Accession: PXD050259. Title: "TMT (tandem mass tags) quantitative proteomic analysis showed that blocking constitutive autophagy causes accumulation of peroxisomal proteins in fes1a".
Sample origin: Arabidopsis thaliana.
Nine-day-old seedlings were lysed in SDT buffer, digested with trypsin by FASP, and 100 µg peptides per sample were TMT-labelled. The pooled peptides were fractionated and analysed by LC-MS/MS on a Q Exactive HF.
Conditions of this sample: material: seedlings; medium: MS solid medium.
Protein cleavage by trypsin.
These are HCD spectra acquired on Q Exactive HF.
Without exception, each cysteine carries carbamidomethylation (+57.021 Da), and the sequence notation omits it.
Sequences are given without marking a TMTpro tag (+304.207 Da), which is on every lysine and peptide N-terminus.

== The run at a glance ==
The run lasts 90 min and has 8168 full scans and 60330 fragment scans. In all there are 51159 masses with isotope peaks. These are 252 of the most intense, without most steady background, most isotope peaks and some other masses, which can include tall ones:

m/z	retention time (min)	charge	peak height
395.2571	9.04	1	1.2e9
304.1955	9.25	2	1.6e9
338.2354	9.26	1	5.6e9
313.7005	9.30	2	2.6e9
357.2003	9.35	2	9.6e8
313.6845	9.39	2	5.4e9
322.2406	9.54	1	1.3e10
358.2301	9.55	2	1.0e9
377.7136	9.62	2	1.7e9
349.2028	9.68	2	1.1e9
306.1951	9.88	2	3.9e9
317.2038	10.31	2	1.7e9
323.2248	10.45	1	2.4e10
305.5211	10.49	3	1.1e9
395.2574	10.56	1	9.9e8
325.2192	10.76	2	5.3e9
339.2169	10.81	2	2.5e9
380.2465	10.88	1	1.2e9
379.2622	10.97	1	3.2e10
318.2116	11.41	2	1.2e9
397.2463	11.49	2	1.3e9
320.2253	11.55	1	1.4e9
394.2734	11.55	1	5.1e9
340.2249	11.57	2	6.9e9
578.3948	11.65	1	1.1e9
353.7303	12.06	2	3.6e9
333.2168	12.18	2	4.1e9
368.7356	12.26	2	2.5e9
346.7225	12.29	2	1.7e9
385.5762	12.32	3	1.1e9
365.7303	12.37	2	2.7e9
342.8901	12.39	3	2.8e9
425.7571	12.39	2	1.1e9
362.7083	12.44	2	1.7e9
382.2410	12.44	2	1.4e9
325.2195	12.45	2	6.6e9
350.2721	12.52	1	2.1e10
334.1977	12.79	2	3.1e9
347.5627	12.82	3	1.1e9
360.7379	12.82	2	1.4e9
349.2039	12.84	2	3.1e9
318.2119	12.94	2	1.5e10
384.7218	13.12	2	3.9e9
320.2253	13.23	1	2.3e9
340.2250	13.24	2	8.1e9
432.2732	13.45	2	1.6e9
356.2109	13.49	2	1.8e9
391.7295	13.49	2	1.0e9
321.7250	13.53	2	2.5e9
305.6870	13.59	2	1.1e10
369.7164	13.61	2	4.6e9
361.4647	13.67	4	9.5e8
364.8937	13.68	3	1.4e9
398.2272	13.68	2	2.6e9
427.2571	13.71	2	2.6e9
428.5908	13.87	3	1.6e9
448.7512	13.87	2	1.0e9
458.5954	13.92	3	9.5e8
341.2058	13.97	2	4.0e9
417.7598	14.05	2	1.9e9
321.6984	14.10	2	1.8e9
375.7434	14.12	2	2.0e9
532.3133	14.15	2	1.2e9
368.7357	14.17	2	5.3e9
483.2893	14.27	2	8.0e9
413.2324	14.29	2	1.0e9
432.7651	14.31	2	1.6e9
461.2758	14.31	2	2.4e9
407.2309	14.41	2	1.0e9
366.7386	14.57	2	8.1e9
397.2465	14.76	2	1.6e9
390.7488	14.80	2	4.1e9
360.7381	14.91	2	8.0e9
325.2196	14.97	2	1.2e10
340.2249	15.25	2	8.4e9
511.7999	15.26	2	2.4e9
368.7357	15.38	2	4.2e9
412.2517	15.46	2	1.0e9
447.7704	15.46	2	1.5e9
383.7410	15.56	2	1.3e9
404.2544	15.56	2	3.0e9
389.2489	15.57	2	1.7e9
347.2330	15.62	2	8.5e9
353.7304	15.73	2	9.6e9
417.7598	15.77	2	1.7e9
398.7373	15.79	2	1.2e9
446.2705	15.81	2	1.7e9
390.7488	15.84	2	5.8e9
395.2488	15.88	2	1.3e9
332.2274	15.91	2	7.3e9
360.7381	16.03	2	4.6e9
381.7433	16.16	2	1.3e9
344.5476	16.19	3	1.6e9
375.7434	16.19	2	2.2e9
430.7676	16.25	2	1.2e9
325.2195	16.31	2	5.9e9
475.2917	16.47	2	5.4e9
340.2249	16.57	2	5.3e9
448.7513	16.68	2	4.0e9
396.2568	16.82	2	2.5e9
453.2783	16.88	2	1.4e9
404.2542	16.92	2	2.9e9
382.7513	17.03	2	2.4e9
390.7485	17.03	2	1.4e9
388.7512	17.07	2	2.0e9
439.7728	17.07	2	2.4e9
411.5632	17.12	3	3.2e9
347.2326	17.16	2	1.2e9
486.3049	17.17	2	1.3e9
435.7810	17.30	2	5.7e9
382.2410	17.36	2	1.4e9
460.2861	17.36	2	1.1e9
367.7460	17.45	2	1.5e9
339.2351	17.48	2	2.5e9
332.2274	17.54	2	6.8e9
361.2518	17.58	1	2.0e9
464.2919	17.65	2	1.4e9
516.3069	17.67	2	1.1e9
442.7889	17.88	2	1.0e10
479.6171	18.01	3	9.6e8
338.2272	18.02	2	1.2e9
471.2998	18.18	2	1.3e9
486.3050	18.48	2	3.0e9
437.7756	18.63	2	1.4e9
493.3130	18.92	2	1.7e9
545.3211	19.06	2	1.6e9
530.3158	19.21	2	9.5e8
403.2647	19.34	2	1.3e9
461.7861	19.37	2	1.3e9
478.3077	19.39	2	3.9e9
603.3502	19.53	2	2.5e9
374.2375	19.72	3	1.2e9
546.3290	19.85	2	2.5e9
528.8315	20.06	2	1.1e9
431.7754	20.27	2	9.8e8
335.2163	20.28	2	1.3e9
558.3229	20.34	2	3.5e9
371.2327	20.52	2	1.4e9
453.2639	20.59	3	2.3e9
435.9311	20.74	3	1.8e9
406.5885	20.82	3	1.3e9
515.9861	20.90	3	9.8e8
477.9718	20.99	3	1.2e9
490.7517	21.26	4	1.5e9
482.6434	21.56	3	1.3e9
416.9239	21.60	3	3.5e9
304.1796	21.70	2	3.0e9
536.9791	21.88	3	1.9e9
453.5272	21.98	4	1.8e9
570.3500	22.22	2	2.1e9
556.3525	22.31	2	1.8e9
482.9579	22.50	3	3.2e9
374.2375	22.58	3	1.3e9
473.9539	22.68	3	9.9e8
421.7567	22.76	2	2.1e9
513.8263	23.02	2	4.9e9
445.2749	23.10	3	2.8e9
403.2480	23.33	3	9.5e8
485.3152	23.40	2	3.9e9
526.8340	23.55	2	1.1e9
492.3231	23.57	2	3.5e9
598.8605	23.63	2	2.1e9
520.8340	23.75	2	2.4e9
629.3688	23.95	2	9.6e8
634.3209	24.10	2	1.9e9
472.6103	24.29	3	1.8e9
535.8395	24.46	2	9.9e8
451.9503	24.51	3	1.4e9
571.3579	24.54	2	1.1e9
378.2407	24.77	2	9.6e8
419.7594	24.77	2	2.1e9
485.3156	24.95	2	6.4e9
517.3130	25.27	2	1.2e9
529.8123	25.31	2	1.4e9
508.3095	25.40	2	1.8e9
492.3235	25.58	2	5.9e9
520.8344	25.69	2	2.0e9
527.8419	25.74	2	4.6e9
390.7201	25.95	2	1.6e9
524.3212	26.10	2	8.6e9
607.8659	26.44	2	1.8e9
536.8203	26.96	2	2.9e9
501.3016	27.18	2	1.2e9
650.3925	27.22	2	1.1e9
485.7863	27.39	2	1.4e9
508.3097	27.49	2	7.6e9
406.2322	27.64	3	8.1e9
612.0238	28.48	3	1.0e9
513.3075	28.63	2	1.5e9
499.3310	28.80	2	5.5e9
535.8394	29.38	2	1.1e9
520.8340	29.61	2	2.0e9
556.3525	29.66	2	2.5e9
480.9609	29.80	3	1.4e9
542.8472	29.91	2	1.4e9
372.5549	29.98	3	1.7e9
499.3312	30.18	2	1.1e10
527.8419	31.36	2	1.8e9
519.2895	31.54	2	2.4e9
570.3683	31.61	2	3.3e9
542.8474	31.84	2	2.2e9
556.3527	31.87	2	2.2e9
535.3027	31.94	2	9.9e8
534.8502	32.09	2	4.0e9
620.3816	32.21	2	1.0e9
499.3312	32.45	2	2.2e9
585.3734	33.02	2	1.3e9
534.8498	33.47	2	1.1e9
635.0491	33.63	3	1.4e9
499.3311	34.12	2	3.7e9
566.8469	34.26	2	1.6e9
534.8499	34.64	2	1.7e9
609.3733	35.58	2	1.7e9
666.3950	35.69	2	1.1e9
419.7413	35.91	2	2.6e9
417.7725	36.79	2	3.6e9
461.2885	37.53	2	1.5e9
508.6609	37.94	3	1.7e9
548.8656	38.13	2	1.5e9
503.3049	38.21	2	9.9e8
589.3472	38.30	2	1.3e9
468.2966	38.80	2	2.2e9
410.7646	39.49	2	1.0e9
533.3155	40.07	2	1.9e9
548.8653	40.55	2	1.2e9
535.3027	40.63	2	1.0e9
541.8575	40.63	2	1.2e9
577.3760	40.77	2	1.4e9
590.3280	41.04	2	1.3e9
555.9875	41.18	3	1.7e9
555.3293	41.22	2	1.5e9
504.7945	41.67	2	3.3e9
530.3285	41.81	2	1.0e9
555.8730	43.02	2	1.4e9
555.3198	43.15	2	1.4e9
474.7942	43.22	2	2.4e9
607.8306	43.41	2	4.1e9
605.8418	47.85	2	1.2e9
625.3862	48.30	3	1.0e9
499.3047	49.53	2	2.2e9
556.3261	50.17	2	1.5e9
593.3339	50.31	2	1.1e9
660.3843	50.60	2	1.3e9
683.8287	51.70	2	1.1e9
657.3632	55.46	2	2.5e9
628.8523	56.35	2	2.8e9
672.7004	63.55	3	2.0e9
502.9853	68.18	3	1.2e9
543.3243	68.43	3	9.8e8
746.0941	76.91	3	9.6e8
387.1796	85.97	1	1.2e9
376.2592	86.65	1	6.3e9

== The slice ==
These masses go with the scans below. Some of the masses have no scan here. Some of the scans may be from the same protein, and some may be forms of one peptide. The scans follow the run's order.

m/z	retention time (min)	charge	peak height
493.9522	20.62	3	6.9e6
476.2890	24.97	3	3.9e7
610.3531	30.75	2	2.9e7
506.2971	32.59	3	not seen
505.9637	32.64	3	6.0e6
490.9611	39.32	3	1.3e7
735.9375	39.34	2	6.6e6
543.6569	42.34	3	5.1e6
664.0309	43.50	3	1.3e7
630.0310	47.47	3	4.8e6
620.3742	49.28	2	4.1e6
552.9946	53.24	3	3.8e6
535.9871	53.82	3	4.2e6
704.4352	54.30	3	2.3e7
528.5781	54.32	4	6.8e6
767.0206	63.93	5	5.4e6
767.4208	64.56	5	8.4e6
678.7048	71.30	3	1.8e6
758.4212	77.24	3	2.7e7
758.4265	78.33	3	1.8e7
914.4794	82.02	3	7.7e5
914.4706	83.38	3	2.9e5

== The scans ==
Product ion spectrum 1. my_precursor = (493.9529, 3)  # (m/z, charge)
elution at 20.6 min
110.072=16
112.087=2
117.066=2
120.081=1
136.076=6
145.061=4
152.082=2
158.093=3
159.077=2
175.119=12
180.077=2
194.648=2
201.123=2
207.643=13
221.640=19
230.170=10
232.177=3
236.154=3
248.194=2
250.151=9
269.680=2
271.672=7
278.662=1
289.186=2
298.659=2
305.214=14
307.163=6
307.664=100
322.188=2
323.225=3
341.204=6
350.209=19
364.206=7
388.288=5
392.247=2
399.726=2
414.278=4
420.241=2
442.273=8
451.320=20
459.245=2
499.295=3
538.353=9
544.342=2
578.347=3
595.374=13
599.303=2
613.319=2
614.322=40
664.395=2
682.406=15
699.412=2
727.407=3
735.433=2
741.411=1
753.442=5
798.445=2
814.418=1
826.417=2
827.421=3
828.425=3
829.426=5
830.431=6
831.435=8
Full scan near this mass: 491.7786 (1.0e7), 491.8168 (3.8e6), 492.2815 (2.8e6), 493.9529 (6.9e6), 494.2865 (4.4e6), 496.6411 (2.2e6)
First choice: HGDIASGSK [99%]
From: hypothetical protein (AT9943_LOCUS7267, A0A7G2EBR4)
Fragment matches:
110.07 → immonium H
117.07 → internal SG-CO
145.06 → internal SG
159.08 → internal AS
221.64 → b1++
250.15 → b2++
269.68 → y2++
289.19 → y3-H2O++
298.66 → b3-H2O++
305.21 → tag ion
307.66 → b3++
364.21 → b4++
399.73 → b5++
414.28 → a1
442.27 → b1
451.32 → y1
499.30 → b2
538.35 → y2
578.35 → y3-NH3
595.37 → y3
614.32 → b3
664.40 → y4-H2O
682.41 → y4
699.41 → a4
727.41 → b4
735.43 → y5-H2O
753.44 → y5
798.45 → b5

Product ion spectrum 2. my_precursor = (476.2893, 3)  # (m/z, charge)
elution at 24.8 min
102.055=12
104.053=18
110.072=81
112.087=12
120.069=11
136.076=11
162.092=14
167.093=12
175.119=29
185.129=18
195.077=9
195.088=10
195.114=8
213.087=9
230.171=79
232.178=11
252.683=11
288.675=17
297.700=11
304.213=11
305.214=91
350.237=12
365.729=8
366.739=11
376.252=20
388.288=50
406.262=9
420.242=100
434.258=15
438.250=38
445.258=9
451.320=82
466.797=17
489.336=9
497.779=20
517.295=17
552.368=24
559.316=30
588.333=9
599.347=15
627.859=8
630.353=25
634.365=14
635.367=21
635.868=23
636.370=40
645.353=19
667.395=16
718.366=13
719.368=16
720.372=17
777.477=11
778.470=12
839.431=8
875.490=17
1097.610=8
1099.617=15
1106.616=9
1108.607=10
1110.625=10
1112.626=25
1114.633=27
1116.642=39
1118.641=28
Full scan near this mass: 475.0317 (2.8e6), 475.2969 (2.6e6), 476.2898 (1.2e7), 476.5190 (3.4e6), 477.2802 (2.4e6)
First choice: RDAIDTK [90%]; alternatively DRAIDTK [5%]
From: Heat shock 70 kDa protein 6, chloroplastic (HSP70-6, Q9STW6) (or a close relative)
Fragment matches (top candidate):
112.09 → immonium R-NH3
288.68 → b2++
305.21 → tag ion
438.25 → b5++
451.32 → y1
552.37 → y2
559.32 → b2-NH3
630.35 → b3-NH3
667.40 → y3
875.49 → b5

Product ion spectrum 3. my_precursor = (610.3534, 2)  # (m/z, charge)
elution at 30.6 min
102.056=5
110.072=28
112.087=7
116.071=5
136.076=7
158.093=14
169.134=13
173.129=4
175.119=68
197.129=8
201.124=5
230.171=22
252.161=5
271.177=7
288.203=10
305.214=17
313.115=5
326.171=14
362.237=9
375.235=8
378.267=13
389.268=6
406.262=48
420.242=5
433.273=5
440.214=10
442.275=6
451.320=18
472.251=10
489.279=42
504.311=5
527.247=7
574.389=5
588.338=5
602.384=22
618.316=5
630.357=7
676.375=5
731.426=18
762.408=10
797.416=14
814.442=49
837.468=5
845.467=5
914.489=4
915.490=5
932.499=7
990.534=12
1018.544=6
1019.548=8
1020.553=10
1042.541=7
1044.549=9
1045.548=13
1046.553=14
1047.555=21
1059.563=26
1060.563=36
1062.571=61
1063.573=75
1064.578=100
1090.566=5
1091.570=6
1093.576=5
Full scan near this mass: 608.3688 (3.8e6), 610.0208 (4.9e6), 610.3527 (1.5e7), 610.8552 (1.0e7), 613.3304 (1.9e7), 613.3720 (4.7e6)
First choice: TPVENSLR [99%]
From: Heat shock 70 kDa protein 6, chloroplastic (HSP70-6, Q9STW6) (or a close relative)
Fragment matches:
102.06 → immonium E
112.09 → immonium R-NH3
158.09 → y1-NH3
175.12 → y1
271.18 → y2-NH3
288.20 → y2
305.21 → tag ion
326.17 → internal PVE
375.24 → y3
378.27 → a1
406.26 → b1
440.21 → internal PVEN
472.25 → y4-NH3
489.28 → y4
527.25 → internal PVENS
574.39 → a3
602.38 → b3
618.32 → y5
731.43 → b4
797.42 → y7-NH3
814.44 → y7
845.47 → b5
914.49 → b6-H2O
932.50 → b6

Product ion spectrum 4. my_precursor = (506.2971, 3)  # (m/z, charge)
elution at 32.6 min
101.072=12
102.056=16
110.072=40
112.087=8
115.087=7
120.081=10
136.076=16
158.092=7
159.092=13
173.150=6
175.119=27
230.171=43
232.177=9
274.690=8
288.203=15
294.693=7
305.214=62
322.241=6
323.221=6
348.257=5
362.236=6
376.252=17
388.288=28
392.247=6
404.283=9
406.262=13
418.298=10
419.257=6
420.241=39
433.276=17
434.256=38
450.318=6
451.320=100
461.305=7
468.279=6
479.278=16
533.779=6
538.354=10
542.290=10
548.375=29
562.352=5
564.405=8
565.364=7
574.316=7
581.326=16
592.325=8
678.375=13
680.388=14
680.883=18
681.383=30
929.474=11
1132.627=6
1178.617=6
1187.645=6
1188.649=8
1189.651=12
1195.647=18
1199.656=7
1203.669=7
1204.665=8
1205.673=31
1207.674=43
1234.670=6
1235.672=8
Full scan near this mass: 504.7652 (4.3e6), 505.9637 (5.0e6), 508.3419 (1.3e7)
First choice: EFVRDNK selected as M+1 [98%]
From: Heat shock 70 kDa protein 6, chloroplastic (HSP70-6, Q9STW6) (or a close relative)
Fragment matches:
102.06 → immonium E
112.09 → immonium R-NH3
120.08 → immonium F
305.21 → tag ion
406.26 → a1
434.26 → b1
451.32 → y1
468.28 → y5++
565.36 → y2
581.33 → b2
680.39 → b3

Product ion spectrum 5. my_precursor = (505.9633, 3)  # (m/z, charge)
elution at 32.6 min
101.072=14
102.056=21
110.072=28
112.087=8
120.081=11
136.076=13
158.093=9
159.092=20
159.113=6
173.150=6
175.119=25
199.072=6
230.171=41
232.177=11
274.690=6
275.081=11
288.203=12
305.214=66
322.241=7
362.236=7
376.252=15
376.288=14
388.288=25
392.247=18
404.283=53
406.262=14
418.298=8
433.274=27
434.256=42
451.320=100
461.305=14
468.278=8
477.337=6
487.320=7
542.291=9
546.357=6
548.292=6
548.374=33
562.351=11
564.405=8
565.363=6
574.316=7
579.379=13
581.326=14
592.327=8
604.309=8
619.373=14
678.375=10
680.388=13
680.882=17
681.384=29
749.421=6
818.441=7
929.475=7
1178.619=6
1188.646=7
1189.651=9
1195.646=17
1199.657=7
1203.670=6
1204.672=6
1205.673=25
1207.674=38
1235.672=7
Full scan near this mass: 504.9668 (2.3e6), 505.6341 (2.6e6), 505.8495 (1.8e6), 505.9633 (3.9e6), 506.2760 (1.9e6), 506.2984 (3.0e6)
First choice: EFVRDNK [70%]
From: Heat shock 70 kDa protein 6, chloroplastic (HSP70-6, Q9STW6) (or a close relative), if the peptide is right
Fragment matches:
102.06 → immonium E
112.09 → immonium R-NH3
120.08 → immonium F
305.21 → tag ion
406.26 → a1
434.26 → b1
451.32 → y1
468.28 → y5++
565.36 → y2
581.33 → b2
680.39 → b3

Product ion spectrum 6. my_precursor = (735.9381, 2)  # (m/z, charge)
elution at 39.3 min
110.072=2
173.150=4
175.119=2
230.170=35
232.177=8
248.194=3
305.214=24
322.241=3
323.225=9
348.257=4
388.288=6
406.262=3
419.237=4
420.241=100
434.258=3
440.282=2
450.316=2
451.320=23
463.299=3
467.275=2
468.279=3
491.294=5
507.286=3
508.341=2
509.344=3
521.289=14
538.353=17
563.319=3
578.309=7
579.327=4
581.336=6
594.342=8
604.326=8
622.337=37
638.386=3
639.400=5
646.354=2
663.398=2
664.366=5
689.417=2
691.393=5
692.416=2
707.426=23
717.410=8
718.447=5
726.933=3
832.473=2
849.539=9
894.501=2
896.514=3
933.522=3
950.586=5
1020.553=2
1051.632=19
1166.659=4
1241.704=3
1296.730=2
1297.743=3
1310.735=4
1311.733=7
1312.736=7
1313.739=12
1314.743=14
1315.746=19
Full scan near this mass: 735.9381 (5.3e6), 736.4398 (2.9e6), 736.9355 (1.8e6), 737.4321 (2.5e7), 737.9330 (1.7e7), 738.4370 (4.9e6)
First choice: N(deam)TTLPTSK [99%]
From: Heat shock 70 kDa protein 6, chloroplastic (HSP70-6, Q9STW6) (or a close relative)
Fragment matches:
305.21 → tag ion
420.24 → b1
451.32 → y1
521.29 → b2
538.35 → y2
594.34 → a3
604.33 → b3-H2O
622.34 → b3
639.40 → y3
717.41 → b4-H2O
718.45 → y4-H2O
726.93 → precursor-H2O++
832.47 → b5
849.54 → y5
933.52 → b6
950.59 → y6
1020.55 → b7
1051.63 → y7

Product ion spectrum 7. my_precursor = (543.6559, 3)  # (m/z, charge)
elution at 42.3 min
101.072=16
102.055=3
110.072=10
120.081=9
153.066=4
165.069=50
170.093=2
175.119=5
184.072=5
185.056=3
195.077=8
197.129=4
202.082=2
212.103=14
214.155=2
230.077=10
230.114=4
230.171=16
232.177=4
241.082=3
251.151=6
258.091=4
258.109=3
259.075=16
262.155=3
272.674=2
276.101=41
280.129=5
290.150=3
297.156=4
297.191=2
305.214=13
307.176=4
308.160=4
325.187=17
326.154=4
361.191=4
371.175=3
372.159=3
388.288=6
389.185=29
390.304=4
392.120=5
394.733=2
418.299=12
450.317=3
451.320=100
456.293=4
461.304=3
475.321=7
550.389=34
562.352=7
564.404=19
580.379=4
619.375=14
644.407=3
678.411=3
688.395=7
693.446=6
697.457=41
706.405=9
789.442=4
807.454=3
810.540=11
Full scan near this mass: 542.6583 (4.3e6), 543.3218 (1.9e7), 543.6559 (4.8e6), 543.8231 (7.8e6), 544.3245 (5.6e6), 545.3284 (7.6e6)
First choice: IGSGSTQEIK selected as M+1 [99%]
From: Heat shock 70 kDa protein 6, chloroplastic (HSP70-6, Q9STW6)
Fragment matches:
101.07 → immonium Q
102.06 → immonium E
184.07 → internal GSG-H2O
202.08 → internal GSG
305.21 → tag ion
390.30 → a1
418.30 → b1
451.32 → y1
475.32 → b2
562.35 → b3
564.40 → y2
619.38 → b4
678.41 → a5
688.40 → b5-H2O
693.45 → y3
706.41 → b5
789.44 → b6-H2O
807.45 → b6

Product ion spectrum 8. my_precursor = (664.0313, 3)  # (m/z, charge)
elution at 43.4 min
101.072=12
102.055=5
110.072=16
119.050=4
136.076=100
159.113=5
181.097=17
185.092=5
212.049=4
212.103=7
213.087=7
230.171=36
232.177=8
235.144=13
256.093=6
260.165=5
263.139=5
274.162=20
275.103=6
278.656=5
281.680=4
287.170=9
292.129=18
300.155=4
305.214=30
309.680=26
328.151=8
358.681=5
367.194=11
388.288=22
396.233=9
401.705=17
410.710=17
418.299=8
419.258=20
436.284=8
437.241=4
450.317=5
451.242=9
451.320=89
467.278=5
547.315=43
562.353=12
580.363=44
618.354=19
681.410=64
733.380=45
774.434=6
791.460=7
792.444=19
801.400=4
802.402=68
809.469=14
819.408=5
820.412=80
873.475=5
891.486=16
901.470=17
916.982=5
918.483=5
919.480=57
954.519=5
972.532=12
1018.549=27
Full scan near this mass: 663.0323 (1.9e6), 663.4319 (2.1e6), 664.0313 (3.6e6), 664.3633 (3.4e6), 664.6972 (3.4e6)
First choice: NQADSVVYQTEK [99%]
From: Heat shock 70 kDa protein 6, chloroplastic (HSP70-6, Q9STW6) (or a close relative)
Fragment matches:
101.07 → immonium Q
102.06 → immonium E
136.08 → immonium Y
235.14 → internal VY-CO
263.14 → internal VY
281.68 → y2-H2O++
292.13 → internal YQ
305.21 → tag ion
396.23 → y4-H2O++
419.26 → b1
451.32 → y1
547.32 → b2
562.35 → y2-H2O
580.36 → y2
618.35 → b3
681.41 → y3
733.38 → b4
791.46 → y4-H2O
792.44 → y4-NH3
802.40 → b5-H2O
809.47 → y4
820.41 → b5
891.49 → a6
901.47 → b6-H2O
919.48 → b6
954.52 → y5-H2O
972.53 → y5
1018.55 → b7

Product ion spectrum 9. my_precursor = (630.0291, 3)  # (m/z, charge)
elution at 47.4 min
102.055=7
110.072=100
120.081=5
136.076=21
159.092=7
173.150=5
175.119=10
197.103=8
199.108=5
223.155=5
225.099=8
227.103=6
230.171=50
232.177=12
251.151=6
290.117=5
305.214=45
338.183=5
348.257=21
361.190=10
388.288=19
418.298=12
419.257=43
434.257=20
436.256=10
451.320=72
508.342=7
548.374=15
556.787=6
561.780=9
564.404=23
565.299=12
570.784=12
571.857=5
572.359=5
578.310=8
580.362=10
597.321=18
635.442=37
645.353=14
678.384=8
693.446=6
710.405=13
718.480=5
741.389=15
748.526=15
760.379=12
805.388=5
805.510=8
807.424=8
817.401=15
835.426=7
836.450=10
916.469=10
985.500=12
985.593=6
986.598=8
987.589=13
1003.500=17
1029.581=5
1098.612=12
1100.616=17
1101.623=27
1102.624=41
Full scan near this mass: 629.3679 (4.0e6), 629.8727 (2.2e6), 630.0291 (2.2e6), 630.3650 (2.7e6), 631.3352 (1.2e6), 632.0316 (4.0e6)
First choice: NPEN(deam)GVSHLAIK [99%]
From: GRR1-like protein 1 (GRH1, Q9ZR12)
Fragment matches:
102.06 → immonium E
110.07 → immonium H
197.10 → internal SH-CO
199.11 → internal PE-CO
223.16 → internal HL-CO
225.10 → internal SH
227.10 → internal PE
251.15 → internal HL
305.21 → tag ion
338.18 → internal SHL
419.26 → b1
451.32 → y1
561.78 → b8-H2O++
564.40 → y2
570.78 → b8++
635.44 → y3
645.35 → b3
678.38 → y10-NH3++
748.53 → y4
760.38 → b4
817.40 → b5
916.47 → b6
985.50 → b7-H2O
1003.50 → b7

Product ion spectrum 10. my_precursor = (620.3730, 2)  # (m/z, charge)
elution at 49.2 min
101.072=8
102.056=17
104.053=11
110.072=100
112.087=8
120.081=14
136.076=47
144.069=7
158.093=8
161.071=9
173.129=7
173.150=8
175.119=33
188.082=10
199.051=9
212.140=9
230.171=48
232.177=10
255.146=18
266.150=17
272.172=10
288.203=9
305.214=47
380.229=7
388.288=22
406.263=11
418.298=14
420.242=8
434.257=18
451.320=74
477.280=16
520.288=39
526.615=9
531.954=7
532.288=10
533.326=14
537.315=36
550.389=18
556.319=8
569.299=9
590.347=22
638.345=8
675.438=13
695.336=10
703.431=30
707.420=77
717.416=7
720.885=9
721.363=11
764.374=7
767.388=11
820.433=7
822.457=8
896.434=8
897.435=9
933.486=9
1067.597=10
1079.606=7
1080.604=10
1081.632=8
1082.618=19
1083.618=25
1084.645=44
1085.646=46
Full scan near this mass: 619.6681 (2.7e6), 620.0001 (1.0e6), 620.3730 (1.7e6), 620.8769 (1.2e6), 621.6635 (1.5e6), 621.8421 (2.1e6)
First choice: LDGIPPAPR [99%]
From: Heat shock 70 kDa protein 6, chloroplastic (HSP70-6, Q9STW6) (or a close relative)
Fragment matches:
112.09 → immonium R-NH3
158.09 → y1-NH3
175.12 → y1
255.15 → y2-NH3
266.15 → internal PPA
272.17 → y2
305.21 → tag ion
418.30 → b1
520.29 → y5-NH3
533.33 → b2
537.32 → y5
590.35 → b3
675.44 → a4
703.43 → b4
707.42 → y7

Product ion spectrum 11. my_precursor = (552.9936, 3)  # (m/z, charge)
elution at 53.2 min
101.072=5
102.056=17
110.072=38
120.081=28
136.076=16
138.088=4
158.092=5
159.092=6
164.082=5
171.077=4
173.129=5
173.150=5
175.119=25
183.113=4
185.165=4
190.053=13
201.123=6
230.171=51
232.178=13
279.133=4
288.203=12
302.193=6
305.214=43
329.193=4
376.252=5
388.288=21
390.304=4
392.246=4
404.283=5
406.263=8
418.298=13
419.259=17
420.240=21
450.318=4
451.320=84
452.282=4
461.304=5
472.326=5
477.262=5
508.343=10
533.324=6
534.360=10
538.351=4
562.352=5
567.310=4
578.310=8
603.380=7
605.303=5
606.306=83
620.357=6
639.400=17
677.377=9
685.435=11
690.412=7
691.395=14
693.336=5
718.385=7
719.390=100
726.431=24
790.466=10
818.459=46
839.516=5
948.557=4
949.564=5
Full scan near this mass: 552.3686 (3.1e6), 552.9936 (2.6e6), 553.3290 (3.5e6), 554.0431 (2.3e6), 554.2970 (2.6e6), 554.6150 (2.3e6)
First choice: DGELVISSTK [99%]
From: Prokaryotic-type class I peptide chain release factors domain-containing protein (AXX17_At1g56150, A0A178W3I9)
Fragment matches:
102.06 → immonium E
173.13 → internal IS-CO
183.11 → internal IS-H2O
201.12 → internal IS
305.21 → tag ion
392.25 → a1
420.24 → b1
451.32 → y1
477.26 → b2
534.36 → y2-H2O
578.31 → a3
606.31 → b3
639.40 → y3
691.40 → a4
719.39 → b4
726.43 → y4
790.47 → a5
818.46 → b5
839.52 → y5

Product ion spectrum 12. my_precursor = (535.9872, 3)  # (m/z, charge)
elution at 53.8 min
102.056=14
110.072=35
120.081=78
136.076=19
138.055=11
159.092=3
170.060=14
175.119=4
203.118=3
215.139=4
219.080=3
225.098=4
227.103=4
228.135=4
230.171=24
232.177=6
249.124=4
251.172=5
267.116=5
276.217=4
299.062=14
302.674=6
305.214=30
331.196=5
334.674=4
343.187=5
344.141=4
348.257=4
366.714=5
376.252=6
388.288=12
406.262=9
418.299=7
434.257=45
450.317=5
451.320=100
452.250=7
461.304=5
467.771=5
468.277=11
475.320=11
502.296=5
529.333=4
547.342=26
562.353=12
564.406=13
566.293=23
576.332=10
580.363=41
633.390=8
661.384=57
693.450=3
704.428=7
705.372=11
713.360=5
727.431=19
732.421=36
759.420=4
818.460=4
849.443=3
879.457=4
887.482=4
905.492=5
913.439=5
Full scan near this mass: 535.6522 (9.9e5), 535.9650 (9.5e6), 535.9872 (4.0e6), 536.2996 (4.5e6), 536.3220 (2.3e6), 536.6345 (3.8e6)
First choice: GVDELSHLK [99%]
From: Zinc finger CCCH domain-containing protein 66 (At5g58620, Q9LUZ4)
Fragment matches:
102.06 → immonium E
110.07 → immonium H
305.21 → tag ion
451.32 → y1
461.30 → b2
564.41 → y2
576.33 → b3
705.37 → b4
818.46 → b5
887.48 → b6-H2O
905.49 → b6

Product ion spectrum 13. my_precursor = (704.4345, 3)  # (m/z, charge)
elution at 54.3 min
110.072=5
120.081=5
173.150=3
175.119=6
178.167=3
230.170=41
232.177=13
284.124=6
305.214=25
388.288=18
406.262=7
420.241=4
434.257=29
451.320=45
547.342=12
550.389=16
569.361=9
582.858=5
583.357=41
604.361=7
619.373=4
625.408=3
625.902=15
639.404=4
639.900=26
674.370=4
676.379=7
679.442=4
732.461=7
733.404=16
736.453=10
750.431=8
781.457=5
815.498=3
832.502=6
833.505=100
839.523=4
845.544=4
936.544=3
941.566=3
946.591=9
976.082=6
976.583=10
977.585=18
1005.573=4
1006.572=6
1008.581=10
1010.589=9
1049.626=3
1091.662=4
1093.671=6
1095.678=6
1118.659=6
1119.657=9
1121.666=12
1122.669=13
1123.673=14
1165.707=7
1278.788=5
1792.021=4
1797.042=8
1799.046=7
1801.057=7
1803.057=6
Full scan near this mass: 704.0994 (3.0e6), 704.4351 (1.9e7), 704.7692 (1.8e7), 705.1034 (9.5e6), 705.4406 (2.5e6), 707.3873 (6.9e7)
First choice: ELGEKIPGEVK [99%]
From: Heat shock 70 kDa protein 6, chloroplastic (HSP70-6, Q9STW6)
Fragment matches:
284.12 → internal PGE
305.21 → tag ion
406.26 → a1
434.26 → b1
451.32 → y1
547.34 → b2
550.39 → y2
583.36 → b5++
604.36 → b3
619.37 → internal GEK
639.90 → b6++
732.46 → internal LGEK
733.40 → b4
736.45 → y4
781.46 → b9++
815.50 → y5-H2O
833.51 → y5
839.52 → y10++
946.59 → y6
1165.71 → b5
1278.79 → b6

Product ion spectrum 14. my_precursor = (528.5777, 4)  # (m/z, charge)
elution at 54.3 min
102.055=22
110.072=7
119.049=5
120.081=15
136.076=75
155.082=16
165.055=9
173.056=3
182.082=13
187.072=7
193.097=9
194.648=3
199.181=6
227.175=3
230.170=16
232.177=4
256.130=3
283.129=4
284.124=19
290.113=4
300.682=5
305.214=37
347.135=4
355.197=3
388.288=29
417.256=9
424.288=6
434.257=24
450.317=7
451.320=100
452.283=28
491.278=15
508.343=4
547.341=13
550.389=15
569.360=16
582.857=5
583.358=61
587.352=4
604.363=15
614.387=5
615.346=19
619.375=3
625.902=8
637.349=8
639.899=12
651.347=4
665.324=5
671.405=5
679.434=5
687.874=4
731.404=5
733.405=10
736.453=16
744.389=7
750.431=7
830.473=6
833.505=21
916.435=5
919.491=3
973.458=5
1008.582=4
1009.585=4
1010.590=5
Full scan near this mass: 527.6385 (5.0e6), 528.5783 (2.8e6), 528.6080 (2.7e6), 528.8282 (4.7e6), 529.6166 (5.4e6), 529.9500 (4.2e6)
Same neutral mass as scan 13, in a different charge state and at about the same time. Recurring here: that scan's b3, b4, b5++, b6++, y1, y2, y4 and y5.
First choice: ELGEKIPGEVK [99%]
From: Heat shock 70 kDa protein 6, chloroplastic (HSP70-6, Q9STW6)
Fragment matches:
102.06 → immonium E
284.12 → internal PGE
305.21 → tag ion
417.26 → y5++
434.26 → b1
451.32 → y1
547.34 → b2
550.39 → y2
583.36 → b5++
604.36 → b3
619.38 → internal GEK
639.90 → b6++
679.43 → y3
733.41 → b4
736.45 → y4
833.51 → y5

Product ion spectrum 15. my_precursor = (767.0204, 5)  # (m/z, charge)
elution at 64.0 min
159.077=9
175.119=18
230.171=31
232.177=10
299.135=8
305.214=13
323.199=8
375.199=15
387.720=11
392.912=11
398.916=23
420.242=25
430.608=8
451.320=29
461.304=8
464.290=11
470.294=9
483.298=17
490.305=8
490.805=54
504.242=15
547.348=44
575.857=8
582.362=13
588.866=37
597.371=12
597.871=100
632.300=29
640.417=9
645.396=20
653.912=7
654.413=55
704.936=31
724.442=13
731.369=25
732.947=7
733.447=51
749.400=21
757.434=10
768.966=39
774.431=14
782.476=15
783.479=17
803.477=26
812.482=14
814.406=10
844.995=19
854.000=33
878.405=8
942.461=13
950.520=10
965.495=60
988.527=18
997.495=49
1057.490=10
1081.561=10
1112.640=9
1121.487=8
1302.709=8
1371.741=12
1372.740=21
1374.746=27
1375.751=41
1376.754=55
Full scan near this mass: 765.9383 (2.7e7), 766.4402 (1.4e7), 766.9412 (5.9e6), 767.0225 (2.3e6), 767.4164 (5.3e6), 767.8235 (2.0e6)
First choice: KQDITITGASTLPKDEVDQM(ox)VQEAER [99%]
From: Heat shock 70 kDa protein 6, chloroplastic (HSP70-6, Q9STW6)
Fragment matches:
159.08 → internal TG
175.12 → y1
305.21 → tag ion
375.20 → y3
490.81 → b3++
504.24 → y4
547.35 → b4++
588.87 → b5-H2O++
597.87 → b5++
632.30 → y5
654.41 → b6++
704.94 → b7++
724.44 → b8-H2O++
731.37 → y6
733.45 → b8++
768.97 → b9++
774.43 → internal PKDE
803.48 → b10-H2O++
812.48 → b10++
814.41 → y7-CH4SO
854.00 → b11-H2O++
878.41 → y7
942.46 → y8-CH4SO
965.50 → y14-CH4SO++
988.53 → internal PKDEVD
997.50 → y14++
1057.49 → y9-CH4SO
1121.49 → y9

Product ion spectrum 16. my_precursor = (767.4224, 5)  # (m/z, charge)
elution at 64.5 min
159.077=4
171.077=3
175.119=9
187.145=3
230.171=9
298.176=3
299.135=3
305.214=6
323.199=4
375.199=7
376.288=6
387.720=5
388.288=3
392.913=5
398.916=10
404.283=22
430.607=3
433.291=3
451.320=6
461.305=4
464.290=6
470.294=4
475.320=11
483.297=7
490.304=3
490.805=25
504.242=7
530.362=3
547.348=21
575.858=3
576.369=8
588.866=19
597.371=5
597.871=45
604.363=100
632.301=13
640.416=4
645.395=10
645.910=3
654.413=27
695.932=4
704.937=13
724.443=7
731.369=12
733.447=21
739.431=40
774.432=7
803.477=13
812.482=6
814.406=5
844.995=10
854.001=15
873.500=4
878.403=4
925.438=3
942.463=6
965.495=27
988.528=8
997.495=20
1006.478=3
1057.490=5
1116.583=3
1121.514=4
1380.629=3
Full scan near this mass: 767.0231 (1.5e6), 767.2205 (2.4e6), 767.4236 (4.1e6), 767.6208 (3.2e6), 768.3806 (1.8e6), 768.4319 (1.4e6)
First choice: KQDITITGASTLPKDEVDQM(ox)VQEAER selected as M+2 [99%]
From: Heat shock 70 kDa protein 6, chloroplastic (HSP70-6, Q9STW6)
Fragment matches:
159.08 → internal TG
175.12 → y1
305.21 → tag ion
375.20 → y3
433.29 → b2++
490.81 → b3++
504.24 → y4
530.36 → internal PK
547.35 → b4++
588.87 → b5-H2O++
597.87 → b5++
632.30 → y5
654.41 → b6++
695.93 → b7-H2O++
704.94 → b7++
724.44 → b8-H2O++
731.37 → y6
733.45 → b8++
774.43 → internal PKDE
803.48 → b10-H2O++
812.48 → b10++
814.41 → y7-CH4SO
854.00 → b11-H2O++
873.50 → internal PKDEV
878.40 → y7
942.46 → y8-CH4SO
965.50 → y14-CH4SO++
988.53 → internal PKDEVD
997.50 → y14++
1057.49 → y9-CH4SO

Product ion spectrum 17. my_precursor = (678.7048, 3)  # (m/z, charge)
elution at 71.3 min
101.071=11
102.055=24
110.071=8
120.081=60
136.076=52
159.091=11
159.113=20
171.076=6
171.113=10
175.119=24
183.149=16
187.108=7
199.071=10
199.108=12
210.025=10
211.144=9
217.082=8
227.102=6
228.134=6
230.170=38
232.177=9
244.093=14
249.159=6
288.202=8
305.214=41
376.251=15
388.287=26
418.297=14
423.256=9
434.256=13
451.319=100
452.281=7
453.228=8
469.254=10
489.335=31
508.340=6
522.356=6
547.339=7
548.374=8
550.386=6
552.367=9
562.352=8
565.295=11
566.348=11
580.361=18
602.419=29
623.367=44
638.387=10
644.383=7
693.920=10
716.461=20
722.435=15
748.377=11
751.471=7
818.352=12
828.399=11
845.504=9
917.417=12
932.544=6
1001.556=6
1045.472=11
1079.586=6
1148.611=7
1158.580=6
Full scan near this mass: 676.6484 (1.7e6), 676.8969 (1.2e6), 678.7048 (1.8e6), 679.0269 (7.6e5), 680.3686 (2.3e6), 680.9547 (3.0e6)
First choice: not identified

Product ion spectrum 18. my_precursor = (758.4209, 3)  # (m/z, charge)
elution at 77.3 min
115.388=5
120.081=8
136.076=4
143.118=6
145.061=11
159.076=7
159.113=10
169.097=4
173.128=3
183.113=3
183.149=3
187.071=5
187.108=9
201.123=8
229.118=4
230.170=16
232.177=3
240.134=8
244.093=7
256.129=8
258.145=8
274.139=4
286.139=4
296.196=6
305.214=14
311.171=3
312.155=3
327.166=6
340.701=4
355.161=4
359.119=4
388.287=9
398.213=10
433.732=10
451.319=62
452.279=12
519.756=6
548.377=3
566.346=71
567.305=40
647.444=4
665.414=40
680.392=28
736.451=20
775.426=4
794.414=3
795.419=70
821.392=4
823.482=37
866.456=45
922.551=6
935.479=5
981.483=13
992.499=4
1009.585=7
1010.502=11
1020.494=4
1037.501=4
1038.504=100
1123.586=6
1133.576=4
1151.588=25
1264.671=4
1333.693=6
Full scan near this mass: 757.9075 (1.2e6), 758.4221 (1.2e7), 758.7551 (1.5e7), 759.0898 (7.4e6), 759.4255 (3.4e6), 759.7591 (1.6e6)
First choice: FDIDAN(deam)GILSVSAVDK [99%]
From: Heat shock 70 kDa protein 6, chloroplastic (HSP70-6, Q9STW6)
Fragment matches:
120.08 → immonium F
159.08 → internal SA
159.11 → internal SV-CO
169.10 → internal SV-H2O
173.13 → internal LS-CO
183.11 → internal LS-H2O
187.07 → internal DA
187.11 → internal SV
201.12 → internal LS
229.12 → internal DI
240.13 → internal VSA-H2O
244.09 → internal AN(deam)G
256.13 → internal SVS-H2O
258.15 → internal VSA
274.14 → internal SVS
286.14 → internal N(deam)GI
305.21 → tag ion
359.12 → internal DAN(deam)G
451.32 → y1
452.28 → b1
566.35 → y2
567.31 → b2
665.41 → y3
680.39 → b3
736.45 → y4
795.42 → b4
823.48 → y5
866.46 → b5
922.55 → y6
981.48 → b6
1009.59 → y7
1020.49 → b7-H2O
1038.50 → b7
1123.59 → a8
1133.58 → b8-H2O
1151.59 → b8
1264.67 → b9
1333.69 → b10-H2O

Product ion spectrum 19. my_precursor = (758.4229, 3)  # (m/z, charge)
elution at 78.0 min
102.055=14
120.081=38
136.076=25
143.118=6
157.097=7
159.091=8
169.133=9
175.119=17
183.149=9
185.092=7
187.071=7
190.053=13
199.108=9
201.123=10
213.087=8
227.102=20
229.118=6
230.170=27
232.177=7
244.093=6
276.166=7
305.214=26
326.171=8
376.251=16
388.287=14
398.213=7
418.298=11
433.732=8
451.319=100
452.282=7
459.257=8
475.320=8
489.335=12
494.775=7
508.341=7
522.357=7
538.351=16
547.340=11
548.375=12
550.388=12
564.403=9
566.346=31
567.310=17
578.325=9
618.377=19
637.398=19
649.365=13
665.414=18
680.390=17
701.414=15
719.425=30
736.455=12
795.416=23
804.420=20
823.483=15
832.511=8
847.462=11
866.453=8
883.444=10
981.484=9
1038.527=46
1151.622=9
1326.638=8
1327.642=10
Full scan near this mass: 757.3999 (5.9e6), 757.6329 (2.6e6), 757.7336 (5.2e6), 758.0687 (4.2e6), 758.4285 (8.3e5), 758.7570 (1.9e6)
Same precursor as scan 18. Recurring here: scan 18's b4, b5, b6, y1, y2, y3, y4 and y5.
First choice: FDIDAN(deam)GILSVSAVDK [90%]
From: Heat shock 70 kDa protein 6, chloroplastic (HSP70-6, Q9STW6)
Fragment matches:
120.08 → immonium F
244.09 → internal AN(deam)G
305.21 → tag ion
451.32 → y1
452.28 → b1
566.35 → y2
567.31 → b2
618.38 → y9++
665.41 → y3
680.39 → b3
719.43 → y4-NH3
736.46 → y4
795.42 → b4
823.48 → y5
866.45 → b5
981.48 → b6

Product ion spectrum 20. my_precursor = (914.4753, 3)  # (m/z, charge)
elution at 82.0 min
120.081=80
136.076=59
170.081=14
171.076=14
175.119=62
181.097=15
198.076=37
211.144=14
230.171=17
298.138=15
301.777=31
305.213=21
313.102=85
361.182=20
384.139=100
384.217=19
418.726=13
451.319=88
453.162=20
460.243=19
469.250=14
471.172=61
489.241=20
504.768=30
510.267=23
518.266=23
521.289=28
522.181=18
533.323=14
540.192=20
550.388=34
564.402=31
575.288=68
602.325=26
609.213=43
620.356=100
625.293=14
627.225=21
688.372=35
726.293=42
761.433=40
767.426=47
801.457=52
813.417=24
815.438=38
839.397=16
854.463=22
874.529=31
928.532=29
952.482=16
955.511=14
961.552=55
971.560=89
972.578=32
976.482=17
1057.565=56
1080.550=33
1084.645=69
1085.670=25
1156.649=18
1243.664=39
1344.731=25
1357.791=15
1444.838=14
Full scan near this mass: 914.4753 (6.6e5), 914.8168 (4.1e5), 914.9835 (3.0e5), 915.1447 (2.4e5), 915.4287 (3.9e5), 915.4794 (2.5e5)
First choice: SEVFSTAADGQTSVEINVLQGER [90%]
From: Heat shock 70 kDa protein 6, chloroplastic (HSP70-6, Q9STW6) (or a close relative)
Fragment matches:
120.08 → immonium F
175.12 → y1
181.10 → y3++
305.21 → tag ion
361.18 → y3
489.24 → y4
521.29 → b2
602.33 → y5
620.36 → b3
767.43 → b4
815.44 → y7
854.46 → b5
928.53 → y8
955.51 → b6
1057.57 → y9
1156.65 → y10
1243.66 → y11
1344.73 → y12

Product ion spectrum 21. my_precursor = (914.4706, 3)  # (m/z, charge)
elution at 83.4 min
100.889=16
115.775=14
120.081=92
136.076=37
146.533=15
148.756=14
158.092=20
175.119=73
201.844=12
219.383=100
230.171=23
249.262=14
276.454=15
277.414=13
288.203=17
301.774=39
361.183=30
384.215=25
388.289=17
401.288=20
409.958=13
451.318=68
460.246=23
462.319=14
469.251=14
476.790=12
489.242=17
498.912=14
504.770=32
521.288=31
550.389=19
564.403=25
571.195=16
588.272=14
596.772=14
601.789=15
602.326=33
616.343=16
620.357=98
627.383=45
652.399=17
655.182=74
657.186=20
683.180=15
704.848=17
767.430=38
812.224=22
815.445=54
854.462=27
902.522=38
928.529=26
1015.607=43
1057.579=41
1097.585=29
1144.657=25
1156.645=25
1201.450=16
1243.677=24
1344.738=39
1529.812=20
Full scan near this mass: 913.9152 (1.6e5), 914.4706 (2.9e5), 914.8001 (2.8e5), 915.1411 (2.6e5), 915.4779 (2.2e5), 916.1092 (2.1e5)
Same precursor as scan 20. Recurring here: that scan's y4, y5, y7, y8, y9, y10, y11 and y12.
First choice: SEVFSTAADGQTSVEINVLQGER [99%]
From: Heat shock 70 kDa protein 6, chloroplastic (HSP70-6, Q9STW6) (or a close relative)
Fragment matches:
120.08 → immonium F
158.09 → y1-NH3
175.12 → y1
361.18 → y3
489.24 → y4
521.29 → b2
602.33 → y5
620.36 → b3
767.43 → b4
815.45 → y7
854.46 → b5
928.53 → y8
1057.58 → y9
1097.59 → b8
1156.65 → y10
1243.68 → y11
1344.74 → y12
1529.81 → y14

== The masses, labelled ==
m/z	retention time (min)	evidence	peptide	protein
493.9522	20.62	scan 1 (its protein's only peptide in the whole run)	HGDIASGSK	hypothetical protein (A0A7G2EBR4) (rests on one peptide)
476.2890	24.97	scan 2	RDAIDTK	HSP70-6 (or a close relative)
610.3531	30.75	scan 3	TPVENSLR	HSP70-6 (or a close relative)
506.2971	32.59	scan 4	EFVRDNK selected as M+1	HSP70-6 (or a close relative)
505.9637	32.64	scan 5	EFVRDNK (uncertain)	HSP70-6 (or a close relative), if the peptide is right
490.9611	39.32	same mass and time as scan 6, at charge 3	N(deam)TTLPTSK	HSP70-6 (or a close relative)
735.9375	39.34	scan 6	N(deam)TTLPTSK	HSP70-6 (or a close relative)
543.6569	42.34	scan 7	IGSGSTQEIK selected as M+1	HSP70-6
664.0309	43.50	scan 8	NQADSVVYQTEK	HSP70-6 (or a close relative)
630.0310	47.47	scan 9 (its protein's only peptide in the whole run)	NPEN(deam)GVSHLAIK	GRH1 (rests on one peptide)
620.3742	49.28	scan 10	LDGIPPAPR	HSP70-6 (or a close relative)
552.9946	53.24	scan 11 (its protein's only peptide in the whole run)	DGELVISSTK	Prokaryotic-type class I peptide chain release factors domain-containing protein (A0A178W3I9) (rests on one peptide)
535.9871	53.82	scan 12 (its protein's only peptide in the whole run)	GVDELSHLK	At5g58620 (rests on one peptide)
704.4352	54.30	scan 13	ELGEKIPGEVK	HSP70-6
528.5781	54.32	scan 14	ELGEKIPGEVK	HSP70-6
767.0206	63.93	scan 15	KQDITITGASTLPKDEVDQM(ox)VQEAER	HSP70-6
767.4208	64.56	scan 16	KQDITITGASTLPKDEVDQM(ox)VQEAER selected as M+2	HSP70-6
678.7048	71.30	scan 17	not assigned	-
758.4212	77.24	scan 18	FDIDAN(deam)GILSVSAVDK	HSP70-6
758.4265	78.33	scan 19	FDIDAN(deam)GILSVSAVDK	HSP70-6
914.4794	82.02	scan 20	SEVFSTAADGQTSVEINVLQGER	HSP70-6 (or a close relative)
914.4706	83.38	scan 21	SEVFSTAADGQTSVEINVLQGER	HSP70-6 (or a close relative)

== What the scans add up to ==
- Scans 2, 3, 4, 6, 7, 8, 10, 13, 14, 15, 16, 18, 19, 20 and 21: 11 peptides of Heat shock 70 kDa protein 6, chloroplastic (HSP70-6, Q9STW6). These scans cover residues 389-396, 486-523, 530-538, 547-562, 567-592, 601-619, 623-633 and 647-656 of its 718 residues. 7 of the peptides could also come from a close relative. Scan 5 may belong here too.